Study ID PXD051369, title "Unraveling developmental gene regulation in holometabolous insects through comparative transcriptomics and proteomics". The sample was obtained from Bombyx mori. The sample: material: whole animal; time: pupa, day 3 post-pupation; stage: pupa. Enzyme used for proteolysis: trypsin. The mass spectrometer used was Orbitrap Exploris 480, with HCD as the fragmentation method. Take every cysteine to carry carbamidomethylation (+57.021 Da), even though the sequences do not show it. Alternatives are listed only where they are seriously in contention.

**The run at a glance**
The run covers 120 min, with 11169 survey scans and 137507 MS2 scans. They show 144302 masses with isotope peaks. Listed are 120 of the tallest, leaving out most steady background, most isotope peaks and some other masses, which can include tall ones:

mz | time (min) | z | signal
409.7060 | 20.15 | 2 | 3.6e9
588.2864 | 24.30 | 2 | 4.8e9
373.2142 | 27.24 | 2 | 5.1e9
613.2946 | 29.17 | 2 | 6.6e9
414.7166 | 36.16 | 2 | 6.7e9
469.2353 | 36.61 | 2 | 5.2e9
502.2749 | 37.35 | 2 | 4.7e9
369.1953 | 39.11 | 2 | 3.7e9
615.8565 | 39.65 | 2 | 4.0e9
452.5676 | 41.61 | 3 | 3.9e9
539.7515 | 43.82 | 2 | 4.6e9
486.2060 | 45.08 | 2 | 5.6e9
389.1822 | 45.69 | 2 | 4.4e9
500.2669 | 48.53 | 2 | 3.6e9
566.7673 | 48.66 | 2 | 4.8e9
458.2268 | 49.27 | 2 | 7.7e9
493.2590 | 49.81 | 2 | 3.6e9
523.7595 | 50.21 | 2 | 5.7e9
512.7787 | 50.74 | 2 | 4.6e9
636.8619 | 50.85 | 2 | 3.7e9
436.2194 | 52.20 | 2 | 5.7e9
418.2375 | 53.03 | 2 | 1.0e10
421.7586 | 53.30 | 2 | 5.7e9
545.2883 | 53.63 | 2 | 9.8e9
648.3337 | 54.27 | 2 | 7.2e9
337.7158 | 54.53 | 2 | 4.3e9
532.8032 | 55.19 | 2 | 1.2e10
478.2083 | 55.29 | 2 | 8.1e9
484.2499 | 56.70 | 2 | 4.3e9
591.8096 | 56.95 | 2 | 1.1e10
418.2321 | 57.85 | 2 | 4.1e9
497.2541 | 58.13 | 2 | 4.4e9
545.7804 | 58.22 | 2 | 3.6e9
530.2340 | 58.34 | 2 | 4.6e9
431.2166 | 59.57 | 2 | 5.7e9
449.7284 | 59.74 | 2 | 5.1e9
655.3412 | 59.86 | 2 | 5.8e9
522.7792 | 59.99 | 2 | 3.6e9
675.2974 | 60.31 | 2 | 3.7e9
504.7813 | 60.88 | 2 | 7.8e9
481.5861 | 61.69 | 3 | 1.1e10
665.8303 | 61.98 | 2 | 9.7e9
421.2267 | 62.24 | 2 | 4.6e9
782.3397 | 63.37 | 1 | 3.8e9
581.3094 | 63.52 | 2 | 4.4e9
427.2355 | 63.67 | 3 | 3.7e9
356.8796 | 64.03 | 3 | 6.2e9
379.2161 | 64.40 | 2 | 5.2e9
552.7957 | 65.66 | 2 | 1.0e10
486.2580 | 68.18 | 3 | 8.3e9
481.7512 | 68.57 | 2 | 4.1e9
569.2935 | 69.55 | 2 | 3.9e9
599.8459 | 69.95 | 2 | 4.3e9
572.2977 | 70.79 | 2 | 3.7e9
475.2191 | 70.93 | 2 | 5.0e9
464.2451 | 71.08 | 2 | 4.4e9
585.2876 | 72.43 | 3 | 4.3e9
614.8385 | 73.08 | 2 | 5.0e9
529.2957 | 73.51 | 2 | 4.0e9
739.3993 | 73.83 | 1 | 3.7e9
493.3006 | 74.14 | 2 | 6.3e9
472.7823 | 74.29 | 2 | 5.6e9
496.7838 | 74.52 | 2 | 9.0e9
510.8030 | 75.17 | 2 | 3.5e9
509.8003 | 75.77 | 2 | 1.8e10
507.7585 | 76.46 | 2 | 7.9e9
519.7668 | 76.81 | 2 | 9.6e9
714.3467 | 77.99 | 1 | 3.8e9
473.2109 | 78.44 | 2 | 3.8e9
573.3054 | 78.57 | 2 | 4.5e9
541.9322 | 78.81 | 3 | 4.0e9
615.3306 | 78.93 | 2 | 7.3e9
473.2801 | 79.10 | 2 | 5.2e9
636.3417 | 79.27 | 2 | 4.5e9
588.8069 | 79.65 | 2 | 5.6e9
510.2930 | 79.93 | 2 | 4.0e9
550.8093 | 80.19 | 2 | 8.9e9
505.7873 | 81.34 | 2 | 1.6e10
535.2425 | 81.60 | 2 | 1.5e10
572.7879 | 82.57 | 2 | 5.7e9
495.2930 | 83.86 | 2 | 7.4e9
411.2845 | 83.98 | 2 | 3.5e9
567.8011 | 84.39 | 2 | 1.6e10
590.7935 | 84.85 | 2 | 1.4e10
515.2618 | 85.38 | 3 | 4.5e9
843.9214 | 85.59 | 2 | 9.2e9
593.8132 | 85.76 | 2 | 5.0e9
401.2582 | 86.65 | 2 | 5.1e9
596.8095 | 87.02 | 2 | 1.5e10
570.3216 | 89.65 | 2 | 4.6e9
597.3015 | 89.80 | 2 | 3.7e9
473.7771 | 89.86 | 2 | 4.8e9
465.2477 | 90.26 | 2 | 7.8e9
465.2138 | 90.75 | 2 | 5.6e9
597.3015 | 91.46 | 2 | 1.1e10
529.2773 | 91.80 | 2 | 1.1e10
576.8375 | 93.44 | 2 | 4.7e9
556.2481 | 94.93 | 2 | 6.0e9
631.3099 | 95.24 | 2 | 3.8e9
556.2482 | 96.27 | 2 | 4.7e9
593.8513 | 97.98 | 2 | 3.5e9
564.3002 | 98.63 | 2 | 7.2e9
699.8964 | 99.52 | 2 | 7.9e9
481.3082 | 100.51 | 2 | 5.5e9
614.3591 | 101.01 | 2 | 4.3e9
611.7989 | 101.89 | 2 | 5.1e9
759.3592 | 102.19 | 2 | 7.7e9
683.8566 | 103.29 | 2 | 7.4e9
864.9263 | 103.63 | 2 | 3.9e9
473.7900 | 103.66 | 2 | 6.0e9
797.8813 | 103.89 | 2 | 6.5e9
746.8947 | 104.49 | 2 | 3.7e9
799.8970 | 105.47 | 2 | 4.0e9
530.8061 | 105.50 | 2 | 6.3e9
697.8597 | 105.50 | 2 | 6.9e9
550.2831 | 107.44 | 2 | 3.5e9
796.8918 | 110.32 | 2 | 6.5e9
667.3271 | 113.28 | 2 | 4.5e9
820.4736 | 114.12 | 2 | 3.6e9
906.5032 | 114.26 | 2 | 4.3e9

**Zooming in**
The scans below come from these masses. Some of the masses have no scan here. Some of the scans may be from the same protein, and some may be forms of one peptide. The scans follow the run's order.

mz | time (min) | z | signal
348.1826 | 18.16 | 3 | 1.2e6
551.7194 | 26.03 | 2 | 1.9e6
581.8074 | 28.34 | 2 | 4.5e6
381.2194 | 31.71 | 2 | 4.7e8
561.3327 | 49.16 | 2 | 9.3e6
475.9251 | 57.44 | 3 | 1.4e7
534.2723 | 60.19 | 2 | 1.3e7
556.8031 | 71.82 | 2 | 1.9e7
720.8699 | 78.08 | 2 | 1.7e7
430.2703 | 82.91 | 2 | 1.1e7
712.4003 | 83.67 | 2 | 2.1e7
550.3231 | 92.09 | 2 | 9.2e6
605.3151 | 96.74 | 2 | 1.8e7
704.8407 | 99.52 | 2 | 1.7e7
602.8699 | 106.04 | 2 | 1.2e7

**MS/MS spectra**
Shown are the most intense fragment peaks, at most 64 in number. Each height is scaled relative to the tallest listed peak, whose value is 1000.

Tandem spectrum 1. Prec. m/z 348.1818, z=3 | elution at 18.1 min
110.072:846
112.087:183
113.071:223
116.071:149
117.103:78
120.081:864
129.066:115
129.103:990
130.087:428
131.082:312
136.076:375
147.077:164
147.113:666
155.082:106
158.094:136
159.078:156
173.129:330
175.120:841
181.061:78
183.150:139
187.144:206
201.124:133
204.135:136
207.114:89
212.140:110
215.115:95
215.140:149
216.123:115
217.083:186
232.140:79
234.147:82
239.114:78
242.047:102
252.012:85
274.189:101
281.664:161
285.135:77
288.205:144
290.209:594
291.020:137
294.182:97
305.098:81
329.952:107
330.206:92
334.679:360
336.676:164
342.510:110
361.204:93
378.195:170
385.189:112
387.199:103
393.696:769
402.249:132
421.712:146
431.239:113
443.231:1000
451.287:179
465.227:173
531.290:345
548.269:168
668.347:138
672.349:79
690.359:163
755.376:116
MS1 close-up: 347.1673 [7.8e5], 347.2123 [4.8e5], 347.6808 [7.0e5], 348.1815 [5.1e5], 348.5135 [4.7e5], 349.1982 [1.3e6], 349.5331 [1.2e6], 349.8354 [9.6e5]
Fragment assignments: y1 = 175.120; y2 = 274.189; y3 = 402.249; y4 = 531.290; y5 = 668.347; y5²⁺ = 334.679; y6 = 755.376; y6²⁺ = 378.195; y7²⁺ = 421.712; y8²⁺ = 465.227; b2 = 201.124; y1-NH3 = 158.094; a2 = 173.129; p-NH3³⁺ = 342.510; imm. H = 110.072; imm. R-NH3 = 112.087
Best hit: LSSSHEQVR
Est. probability: 99%
Could also be: none found
From: Proteasome-associated protein ECM29-like protein (A0A8R2R823)

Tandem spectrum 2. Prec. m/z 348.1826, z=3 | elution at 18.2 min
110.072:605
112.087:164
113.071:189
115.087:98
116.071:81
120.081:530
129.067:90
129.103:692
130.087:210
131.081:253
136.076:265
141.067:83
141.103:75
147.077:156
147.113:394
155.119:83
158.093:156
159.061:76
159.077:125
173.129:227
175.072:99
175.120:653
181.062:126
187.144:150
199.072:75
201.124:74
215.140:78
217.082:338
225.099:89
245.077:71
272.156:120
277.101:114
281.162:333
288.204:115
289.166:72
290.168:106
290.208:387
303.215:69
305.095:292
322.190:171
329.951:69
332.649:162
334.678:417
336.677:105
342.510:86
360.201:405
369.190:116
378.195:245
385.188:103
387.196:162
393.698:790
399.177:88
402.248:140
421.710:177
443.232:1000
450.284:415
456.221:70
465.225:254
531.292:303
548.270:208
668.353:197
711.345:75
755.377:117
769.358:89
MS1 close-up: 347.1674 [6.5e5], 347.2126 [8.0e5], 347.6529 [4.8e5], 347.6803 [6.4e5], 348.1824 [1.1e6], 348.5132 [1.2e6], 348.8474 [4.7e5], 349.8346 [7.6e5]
Same precursor as scan 1 and at about the same time. The peaks in common include that scan's y3, y4, y5, y5²⁺, y6, y6²⁺, y7²⁺ and y8²⁺.
Fragment assignments: y1 = 175.120; y3 = 402.248; y4 = 531.292; y5 = 668.353; y5²⁺ = 334.678; y6 = 755.377; y6²⁺ = 378.195; y7²⁺ = 421.710; y8²⁺ = 465.225; b2 = 201.124; b7 = 769.358; y1-NH3 = 158.093; y6-H2O²⁺ = 369.190; y8-H2O²⁺ = 456.221; a2 = 173.129; p-NH3³⁺ = 342.510; imm. H = 110.072; imm. R-NH3 = 112.087
Best hit: LSSSHEQVR
Est. probability: 99%
Could also be: none found
From: Proteasome-associated protein ECM29-like protein (A0A8R2R823)

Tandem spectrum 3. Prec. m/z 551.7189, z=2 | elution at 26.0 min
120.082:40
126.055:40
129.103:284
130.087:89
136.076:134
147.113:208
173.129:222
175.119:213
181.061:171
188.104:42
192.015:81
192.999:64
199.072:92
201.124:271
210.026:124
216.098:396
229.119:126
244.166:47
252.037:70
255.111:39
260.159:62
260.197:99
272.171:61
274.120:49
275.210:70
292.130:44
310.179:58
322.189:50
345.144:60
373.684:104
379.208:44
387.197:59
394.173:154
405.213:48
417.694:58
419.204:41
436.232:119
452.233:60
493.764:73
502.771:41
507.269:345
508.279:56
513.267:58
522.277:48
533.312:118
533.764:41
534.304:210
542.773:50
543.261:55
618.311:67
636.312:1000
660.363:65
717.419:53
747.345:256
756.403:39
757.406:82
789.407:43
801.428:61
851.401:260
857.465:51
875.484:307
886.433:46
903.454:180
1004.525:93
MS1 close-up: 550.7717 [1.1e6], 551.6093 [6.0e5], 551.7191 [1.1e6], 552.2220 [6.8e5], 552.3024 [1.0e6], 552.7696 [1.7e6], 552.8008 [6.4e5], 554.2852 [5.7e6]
Fragment assignments: no ion series assigned
Best hit: unidentified

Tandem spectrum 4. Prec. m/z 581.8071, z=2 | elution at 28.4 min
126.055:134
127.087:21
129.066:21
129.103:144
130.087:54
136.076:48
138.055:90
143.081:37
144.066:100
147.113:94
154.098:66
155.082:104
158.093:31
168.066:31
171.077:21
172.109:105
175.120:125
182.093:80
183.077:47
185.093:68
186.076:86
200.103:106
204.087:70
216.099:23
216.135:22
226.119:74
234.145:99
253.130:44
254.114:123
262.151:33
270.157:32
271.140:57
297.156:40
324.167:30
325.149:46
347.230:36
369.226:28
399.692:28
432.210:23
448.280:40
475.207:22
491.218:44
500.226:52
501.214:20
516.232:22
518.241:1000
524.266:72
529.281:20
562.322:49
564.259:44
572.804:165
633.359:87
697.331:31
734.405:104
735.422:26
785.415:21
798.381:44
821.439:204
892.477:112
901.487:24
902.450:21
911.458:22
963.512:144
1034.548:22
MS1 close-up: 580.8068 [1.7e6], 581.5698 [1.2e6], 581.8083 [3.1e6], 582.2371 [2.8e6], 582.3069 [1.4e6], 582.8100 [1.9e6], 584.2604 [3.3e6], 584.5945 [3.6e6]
Fragment assignments: y1 = 147.113; y2 = 234.145; y3 = 347.230; y4 = 448.280; y5 = 562.322; y6 = 633.359; y7 = 734.405; y8 = 821.439; y9 = 892.477; y10 = 963.512; y11 = 1034.548; b2 = 200.103; b3 = 271.140; y1-H2O = 129.103; y1-NH3 = 130.087; y2-H2O = 216.135; b2-H2O = 182.093; b2-NH3 = 183.077; b3-H2O = 253.130; b3-NH3 = 254.114; b4-H2O = 324.167; b4-NH3 = 325.149; b8-H2O = 697.331; b9-H2O = 798.381; b10-H2O = 911.458; a2 = 172.109; p-H2O²⁺ = 572.804; AA internal = 143.081; NT internal = 216.099
Best hit: QAAASTANTLSK
Est. probability: 99%
Could also be: none found
From: Proteasome-associated protein ECM29-like protein (A0A8R2R823)

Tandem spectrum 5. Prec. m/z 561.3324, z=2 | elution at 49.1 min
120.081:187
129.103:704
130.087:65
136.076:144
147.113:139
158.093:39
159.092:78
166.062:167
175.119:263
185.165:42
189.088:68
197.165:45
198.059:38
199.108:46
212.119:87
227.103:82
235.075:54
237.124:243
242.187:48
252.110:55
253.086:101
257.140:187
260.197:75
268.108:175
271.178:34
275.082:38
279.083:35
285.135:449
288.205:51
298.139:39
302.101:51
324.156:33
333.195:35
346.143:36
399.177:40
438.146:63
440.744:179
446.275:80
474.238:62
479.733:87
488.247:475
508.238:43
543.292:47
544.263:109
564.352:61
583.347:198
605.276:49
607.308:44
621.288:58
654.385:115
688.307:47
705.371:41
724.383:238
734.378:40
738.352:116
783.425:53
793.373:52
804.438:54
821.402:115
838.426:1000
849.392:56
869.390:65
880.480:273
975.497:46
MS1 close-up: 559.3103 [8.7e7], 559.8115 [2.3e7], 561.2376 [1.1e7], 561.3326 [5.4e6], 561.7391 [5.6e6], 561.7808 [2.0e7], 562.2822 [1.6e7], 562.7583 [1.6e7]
Fragment assignments: y1 = 147.113; y2 = 260.197; y5 = 583.347; y6 = 654.385; y7 = 783.425; y8 = 880.480; y8²⁺ = 440.744; b2 = 242.187; y1-H2O = 129.103; y1-NH3 = 130.087
Best hit: KIPEAPPEIK
Est. probability: 90%
Could also be: none found
From: Proteasome-associated protein ECM29-like protein (A0A8R2R823)
Probably mixed in: FHNCYILR (2+, m/z 561.78): y1 = 175.119; b2 = 285.135; y2 = 288.205; b3 = 399.177; y4 = 564.352; y5 = 724.383; y6 = 838.426

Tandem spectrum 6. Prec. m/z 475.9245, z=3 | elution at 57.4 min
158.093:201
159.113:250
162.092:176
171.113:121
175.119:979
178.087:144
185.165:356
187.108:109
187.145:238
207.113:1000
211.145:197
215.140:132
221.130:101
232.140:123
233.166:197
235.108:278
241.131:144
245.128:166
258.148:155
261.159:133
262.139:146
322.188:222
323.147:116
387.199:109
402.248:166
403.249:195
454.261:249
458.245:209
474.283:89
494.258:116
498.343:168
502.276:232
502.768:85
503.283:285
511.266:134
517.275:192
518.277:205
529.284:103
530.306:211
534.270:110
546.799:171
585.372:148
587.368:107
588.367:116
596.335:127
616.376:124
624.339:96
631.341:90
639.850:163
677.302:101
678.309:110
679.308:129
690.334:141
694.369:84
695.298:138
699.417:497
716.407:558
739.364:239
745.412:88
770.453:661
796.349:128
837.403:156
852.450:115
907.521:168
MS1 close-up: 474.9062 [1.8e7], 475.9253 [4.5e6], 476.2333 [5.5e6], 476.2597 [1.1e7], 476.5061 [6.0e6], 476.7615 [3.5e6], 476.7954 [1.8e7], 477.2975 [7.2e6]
Fragment assignments: y1 = 175.119; y4 = 498.343; y5 = 585.372; y6 = 699.417; y7 = 770.453; y8 = 907.521; y8²⁺ = 454.261; y10²⁺ = 546.799; y11²⁺ = 596.335; y12²⁺ = 639.850; b2 = 235.108; y1-NH3 = 158.093; y9-H2O²⁺ = 502.276; y9-NH3²⁺ = 502.768; y12-NH3²⁺ = 631.341; b4-H2O = 387.199; a2 = 207.113; SV-CO internal = 159.113; VA internal = 171.113; SV internal = 187.108; PL internal = 211.145; ANH internal = 323.147
Best hit: FSVANHANSPLIR
Est. probability: 99%
Could also be: none found
From: Proteasome-associated protein ECM29-like protein (A0A8R2R823)

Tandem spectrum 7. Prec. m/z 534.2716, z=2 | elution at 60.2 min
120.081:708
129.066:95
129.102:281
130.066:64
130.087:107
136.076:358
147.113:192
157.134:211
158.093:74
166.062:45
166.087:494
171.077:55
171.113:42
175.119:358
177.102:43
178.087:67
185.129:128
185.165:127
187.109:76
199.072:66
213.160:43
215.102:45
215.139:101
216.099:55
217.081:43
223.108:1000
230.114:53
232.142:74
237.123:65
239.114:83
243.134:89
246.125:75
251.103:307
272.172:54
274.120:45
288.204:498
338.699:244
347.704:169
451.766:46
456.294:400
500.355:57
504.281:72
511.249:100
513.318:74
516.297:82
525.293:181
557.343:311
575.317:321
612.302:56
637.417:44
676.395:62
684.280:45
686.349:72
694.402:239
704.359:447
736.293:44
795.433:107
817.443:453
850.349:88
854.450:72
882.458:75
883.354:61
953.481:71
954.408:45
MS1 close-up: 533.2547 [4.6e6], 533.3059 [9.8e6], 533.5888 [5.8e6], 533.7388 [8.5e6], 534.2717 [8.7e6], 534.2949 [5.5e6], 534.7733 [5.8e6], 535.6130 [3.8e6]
Fragment assignments: y1 = 175.119; y2 = 288.204; y4 = 504.281; y5 = 575.317; y6 = 704.359; y7 = 817.443; b2 = 251.103; y1-NH3 = 158.093; y6-H2O = 686.349; a2 = 223.108; imm. Y = 136.076
Best hit: SYLEATDLR
Est. probability: 99%
Could also be: none found
From: Sulfotransferase (swsult st3, H9JMT9)

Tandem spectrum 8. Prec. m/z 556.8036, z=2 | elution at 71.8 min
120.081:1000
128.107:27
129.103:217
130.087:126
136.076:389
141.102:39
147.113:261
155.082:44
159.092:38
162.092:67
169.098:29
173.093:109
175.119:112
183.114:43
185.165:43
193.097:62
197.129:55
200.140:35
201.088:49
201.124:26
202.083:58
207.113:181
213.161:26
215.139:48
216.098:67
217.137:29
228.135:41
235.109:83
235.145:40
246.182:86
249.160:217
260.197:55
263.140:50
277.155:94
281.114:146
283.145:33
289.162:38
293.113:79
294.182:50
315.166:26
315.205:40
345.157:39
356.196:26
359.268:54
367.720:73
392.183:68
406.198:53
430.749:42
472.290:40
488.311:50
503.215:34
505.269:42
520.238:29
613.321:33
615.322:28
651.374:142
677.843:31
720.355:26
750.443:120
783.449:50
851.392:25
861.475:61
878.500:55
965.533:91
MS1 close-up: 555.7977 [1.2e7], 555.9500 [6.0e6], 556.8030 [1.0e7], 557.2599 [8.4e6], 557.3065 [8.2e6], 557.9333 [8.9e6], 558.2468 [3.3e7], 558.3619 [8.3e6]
Fragment assignments: y1 = 147.113; y2 = 246.182; y3 = 359.268; y4 = 488.311; y5 = 651.374; y6 = 750.443; y7 = 878.500; y8 = 965.533; b2 = 235.109; y1-H2O = 129.103; y1-NH3 = 130.087; y7-NH3 = 861.475; y7-H2O²⁺ = 430.749; b3-H2O = 345.157; a2 = 207.113; IV-CO internal = 185.165; QV-CO internal = 200.140; IV internal = 213.161; SQ internal = 216.098; QV internal = 228.135; VY-CO internal = 235.145; VY internal = 263.140; YE internal = 293.113; SQV internal = 315.166; VYE internal = 392.183; YEI internal = 406.198; VYEI internal = 505.269; imm. F = 120.081; imm. Y = 136.076
Best hit: FSQVYEIVK
Est. probability: 99%
Could also be: none found
From: Proteasome-associated protein ECM29-like protein (A0A8R2R823)

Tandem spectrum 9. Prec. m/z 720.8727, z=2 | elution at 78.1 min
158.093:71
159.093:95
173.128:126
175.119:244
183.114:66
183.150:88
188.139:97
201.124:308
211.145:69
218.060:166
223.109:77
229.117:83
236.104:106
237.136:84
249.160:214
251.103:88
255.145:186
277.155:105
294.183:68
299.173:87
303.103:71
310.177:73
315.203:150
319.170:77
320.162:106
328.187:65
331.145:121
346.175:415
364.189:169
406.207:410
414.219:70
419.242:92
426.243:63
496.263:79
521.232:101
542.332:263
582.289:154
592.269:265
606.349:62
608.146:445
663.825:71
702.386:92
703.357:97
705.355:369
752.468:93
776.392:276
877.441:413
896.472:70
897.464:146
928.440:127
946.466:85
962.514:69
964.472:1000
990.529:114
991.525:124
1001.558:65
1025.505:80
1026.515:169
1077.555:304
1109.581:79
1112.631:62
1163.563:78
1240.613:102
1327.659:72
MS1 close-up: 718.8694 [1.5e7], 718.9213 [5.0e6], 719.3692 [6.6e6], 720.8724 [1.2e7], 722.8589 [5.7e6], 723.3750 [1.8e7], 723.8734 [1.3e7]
Fragment assignments: y1 = 175.119; y3 = 319.170; y4 = 406.207; y5 = 521.232; y6 = 592.269; y7 = 705.355; y8 = 776.392; y9 = 877.441; y10 = 964.472; y11 = 1077.555; y12 = 1240.613; y13 = 1327.659; b2 = 201.124; b3 = 364.189; y1-NH3 = 158.093; y10-H2O = 946.466; b2-H2O = 183.114; b3-H2O = 346.175; a2 = 173.128; SY-CO internal = 223.109; YL-CO internal = 249.160; SY internal = 251.103; YL internal = 277.155
Best hit: LSYLSTALADSGSR
Est. probability: 99%
Could also be: none found
From: Proteasome-associated protein ECM29-like protein (A0A8R2R823)

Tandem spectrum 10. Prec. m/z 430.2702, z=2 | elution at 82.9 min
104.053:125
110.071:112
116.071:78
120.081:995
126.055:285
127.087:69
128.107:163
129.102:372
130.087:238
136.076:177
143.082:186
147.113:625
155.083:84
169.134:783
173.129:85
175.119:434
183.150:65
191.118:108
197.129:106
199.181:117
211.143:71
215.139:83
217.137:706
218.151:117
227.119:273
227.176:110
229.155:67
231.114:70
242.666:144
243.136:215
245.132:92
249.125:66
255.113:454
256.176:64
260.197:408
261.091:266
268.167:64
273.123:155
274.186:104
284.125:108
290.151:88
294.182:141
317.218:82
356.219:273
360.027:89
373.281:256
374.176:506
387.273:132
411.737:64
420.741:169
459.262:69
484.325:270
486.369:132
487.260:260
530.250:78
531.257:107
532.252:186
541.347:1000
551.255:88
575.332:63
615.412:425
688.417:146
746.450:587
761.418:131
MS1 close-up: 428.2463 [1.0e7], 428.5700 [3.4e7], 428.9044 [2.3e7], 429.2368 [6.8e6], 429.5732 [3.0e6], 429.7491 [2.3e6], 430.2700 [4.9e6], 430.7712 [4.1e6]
Fragment assignments: y1 = 147.113; y2 = 260.197; y3 = 373.281; y4 = 486.369; y5 = 615.412; y6 = 746.450; b2 = 245.132; b3 = 374.176; b4 = 487.260; y1-H2O = 129.102; y1-NH3 = 130.087; b2-H2O = 227.119; a2 = 217.137; a4 = 459.262; EIL internal = 356.219; imm. M = 104.053
Best hit: IMEILIK
Est. probability: 99%
Could also be: none found
From: Proteasome-associated protein ECM29-like protein (A0A8R2R823)

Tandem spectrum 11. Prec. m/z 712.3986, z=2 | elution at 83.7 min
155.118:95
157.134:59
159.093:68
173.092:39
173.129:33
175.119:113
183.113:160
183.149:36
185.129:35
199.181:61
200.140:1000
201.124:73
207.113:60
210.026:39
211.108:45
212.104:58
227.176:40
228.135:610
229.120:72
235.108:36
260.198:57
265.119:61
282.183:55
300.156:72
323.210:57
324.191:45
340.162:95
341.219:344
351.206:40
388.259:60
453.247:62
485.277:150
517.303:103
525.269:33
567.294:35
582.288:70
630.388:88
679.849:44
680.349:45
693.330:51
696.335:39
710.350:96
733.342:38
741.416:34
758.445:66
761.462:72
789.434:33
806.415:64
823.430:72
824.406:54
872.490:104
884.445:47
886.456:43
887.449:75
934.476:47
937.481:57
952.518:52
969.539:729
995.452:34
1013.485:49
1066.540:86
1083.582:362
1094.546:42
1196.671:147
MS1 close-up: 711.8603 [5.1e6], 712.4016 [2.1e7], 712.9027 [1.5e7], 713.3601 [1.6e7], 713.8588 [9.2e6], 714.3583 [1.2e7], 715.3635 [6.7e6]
Fragment assignments: y2 = 260.198; y3 = 388.259; y4 = 517.303; y5 = 630.388; y6 = 758.445; y7 = 872.490; y8 = 969.539; y8²⁺ = 485.277; y9 = 1083.582; y10 = 1196.671; b2 = 228.135; b3 = 341.219; y6-NH3 = 741.416; y8-NH3 = 952.518; y9-NH3 = 1066.540; b2-NH3 = 211.108; b3-H2O = 323.210; b3-NH3 = 324.191; a2 = 200.140; LL-CO internal = 199.181; NP internal = 212.104; LL internal = 227.176; PNQ internal = 340.162; PNQL internal = 453.247; PNQLE internal = 582.288; PNQLEQ internal = 710.350
Best hit: NLLNPNQLEQIK
Est. probability: 99%
Could also be: none found
From: Proteasome-associated protein ECM29-like protein (A0A8R2R823)

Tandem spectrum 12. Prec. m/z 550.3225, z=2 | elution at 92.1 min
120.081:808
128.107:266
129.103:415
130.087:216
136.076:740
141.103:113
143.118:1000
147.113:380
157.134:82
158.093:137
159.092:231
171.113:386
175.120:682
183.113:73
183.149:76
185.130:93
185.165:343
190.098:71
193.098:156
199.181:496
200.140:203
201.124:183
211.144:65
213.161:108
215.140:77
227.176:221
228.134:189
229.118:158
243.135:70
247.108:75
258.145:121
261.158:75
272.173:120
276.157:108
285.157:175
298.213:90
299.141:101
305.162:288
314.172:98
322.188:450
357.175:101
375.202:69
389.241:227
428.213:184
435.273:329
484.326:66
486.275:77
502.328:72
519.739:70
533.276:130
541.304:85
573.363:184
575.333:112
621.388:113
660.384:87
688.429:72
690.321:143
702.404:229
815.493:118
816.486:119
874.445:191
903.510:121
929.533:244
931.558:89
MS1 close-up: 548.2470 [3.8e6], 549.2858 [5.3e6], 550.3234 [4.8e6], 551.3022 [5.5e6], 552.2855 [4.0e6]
Fragment assignments: y1 = 147.113; y2 = 276.157; y3 = 389.241; y4 = 502.328; y5 = 573.363; y6 = 702.404; y7 = 815.493; y8 = 929.533; b2 = 171.113; b3 = 285.157; y1-H2O = 129.103; y1-NH3 = 130.087; y2-H2O = 258.145; a2 = 143.118; AIL internal = 298.213; LEA internal = 314.172; NLEA internal = 428.213
Best hit: AVNLEAILEK
Est. probability: 99%
Could also be: none found
From: Sulfotransferase (swsult st3, H9JMT9)

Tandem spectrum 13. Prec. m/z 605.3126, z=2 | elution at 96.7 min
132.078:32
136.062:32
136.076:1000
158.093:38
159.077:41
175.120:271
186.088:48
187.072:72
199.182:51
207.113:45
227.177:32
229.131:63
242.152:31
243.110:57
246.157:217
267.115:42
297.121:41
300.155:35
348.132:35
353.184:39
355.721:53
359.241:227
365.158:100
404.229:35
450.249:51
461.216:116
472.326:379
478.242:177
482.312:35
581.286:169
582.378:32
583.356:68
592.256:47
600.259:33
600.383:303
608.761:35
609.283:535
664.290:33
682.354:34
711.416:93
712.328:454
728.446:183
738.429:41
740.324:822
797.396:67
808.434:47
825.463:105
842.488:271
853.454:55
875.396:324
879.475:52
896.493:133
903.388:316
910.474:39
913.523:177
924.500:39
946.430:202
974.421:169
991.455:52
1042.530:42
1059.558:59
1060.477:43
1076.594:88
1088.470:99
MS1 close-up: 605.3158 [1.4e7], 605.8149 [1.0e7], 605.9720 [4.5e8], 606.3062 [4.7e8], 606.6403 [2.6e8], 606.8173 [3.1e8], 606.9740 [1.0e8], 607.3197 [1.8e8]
Fragment assignments: y6 = 682.354; y7 = 797.396; y8 = 910.474; b2 = 187.072; b3 = 300.155; y10-H2O = 1076.594; b7-H2O = 712.328; a2 = 159.077; AVA internal = 242.152; imm. Y = 136.076
Best hit: DALLDMAVAYK
Est. probability: 90%
Could also be: none found
From: Proteasome-associated protein ECM29-like protein (A0A8R2R823)

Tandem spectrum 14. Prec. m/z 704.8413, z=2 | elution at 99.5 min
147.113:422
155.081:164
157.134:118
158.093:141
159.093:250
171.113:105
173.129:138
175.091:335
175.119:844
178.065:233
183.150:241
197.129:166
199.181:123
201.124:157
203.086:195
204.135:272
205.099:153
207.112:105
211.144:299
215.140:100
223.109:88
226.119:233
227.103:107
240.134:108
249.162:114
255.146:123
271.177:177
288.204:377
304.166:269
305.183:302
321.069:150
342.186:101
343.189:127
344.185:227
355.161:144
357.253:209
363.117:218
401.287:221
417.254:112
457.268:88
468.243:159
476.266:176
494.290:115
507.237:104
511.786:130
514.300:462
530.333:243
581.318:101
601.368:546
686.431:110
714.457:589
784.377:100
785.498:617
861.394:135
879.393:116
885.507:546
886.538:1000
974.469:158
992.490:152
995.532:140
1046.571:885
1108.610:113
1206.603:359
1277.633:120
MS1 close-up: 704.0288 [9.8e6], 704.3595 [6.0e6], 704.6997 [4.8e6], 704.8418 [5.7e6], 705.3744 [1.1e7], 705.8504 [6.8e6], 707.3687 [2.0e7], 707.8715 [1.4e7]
Fragment assignments: y1 = 175.119; y2 = 288.204; y3 = 401.287; y4 = 530.333; y5 = 601.368; y6 = 714.457; y7 = 785.498; y8 = 886.538; y9 = 1046.571; y10 = 1206.603; y11 = 1277.633; b2 = 203.086; b3 = 363.117; y1-NH3 = 158.093; y2-NH3 = 271.177; a2 = 175.091; CC internal = 321.069
Best hit: MACCTALAELLR
Est. probability: 99%
Could also be: none found
From: Proteasome-associated protein ECM29-like protein (A0A8R2R823)

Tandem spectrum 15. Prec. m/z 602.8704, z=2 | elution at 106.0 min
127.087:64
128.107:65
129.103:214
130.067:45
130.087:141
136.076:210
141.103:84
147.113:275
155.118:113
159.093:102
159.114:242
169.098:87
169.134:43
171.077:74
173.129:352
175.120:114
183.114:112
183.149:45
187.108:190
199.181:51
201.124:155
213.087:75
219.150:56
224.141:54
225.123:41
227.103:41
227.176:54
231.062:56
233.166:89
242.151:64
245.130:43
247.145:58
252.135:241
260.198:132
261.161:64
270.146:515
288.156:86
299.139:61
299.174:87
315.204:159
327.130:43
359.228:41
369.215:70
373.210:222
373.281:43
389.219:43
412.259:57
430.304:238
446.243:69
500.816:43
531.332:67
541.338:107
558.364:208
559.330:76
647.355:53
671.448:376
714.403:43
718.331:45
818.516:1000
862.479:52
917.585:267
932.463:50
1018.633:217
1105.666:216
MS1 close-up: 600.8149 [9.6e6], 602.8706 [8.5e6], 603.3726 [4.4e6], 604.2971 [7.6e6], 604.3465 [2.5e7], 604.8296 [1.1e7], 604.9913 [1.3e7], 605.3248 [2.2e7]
Fragment assignments: y1 = 147.113; y2 = 260.198; y3 = 373.281; y4 = 430.304; y5 = 558.364; y6 = 671.448; y7 = 818.516; y8 = 917.585; y9 = 1018.633; y10 = 1105.666; b2 = 187.108; b3 = 288.156; y1-H2O = 129.103; y1-NH3 = 130.087; y5-NH3 = 541.338; y9-H2O²⁺ = 500.816; b2-H2O = 169.098; b3-H2O = 270.146; b4-H2O = 369.215; a2 = 159.114; TV-CO internal = 173.129; TV-H2O internal = 183.114; LL-CO internal = 199.181; TV internal = 201.124; VF-CO internal = 219.150; LL internal = 227.176; FL-CO internal = 233.166; LQ internal = 242.151; VF internal = 247.145; FL internal = 261.161; LQG internal = 299.174; FLQ internal = 389.219; LQGL internal = 412.259; FLQG internal = 446.243
Best hit: VSTVFLQGLLK
Est. probability: 99%
Could also be: none found
From: Proteasome-associated protein ECM29-like protein (A0A8R2R823)

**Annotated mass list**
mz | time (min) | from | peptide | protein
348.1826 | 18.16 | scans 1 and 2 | LSSSHEQVR | Proteasome-associated protein ECM29-like protein (A0A8R2R823)
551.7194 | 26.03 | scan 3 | unassigned | -
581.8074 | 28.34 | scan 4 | QAAASTANTLSK | Proteasome-associated protein ECM29-like protein (A0A8R2R823)
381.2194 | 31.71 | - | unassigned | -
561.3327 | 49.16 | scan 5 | KIPEAPPEIK | Proteasome-associated protein ECM29-like protein (A0A8R2R823)
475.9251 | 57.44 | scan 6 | FSVANHANSPLIR | Proteasome-associated protein ECM29-like protein (A0A8R2R823)
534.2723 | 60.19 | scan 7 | SYLEATDLR | swsult st3
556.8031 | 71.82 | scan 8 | FSQVYEIVK | Proteasome-associated protein ECM29-like protein (A0A8R2R823)
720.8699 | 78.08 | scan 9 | LSYLSTALADSGSR | Proteasome-associated protein ECM29-like protein (A0A8R2R823)
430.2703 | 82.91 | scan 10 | IMEILIK | Proteasome-associated protein ECM29-like protein (A0A8R2R823)
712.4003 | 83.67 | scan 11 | NLLNPNQLEQIK | Proteasome-associated protein ECM29-like protein (A0A8R2R823)
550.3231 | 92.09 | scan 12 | AVNLEAILEK | swsult st3
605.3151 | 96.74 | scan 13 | DALLDMAVAYK | Proteasome-associated protein ECM29-like protein (A0A8R2R823)
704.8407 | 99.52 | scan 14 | MACCTALAELLR | Proteasome-associated protein ECM29-like protein (A0A8R2R823)
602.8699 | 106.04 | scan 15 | VSTVFLQGLLK | Proteasome-associated protein ECM29-like protein (A0A8R2R823)

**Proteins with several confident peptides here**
- Scans 1, 2, 4, 5, 6, 8, 9, 10, 11, 13, 14 and 15: 11 peptides of Proteasome-associated protein ECM29-like protein (A0A8R2R823). These scans cover residues 51-59, 210-221, 251-263, 366-376, 419-428, 433-443, 1230-1241, 1273-1284, 1363-1376, 1692-1700 and 1843-1849 of its 1897 residues.
- Scans 7 and 12: 2 peptides of Sulfotransferase (swsult st3, H9JMT9). These scans cover residues 271-280 and 285-293 of its 331 residues.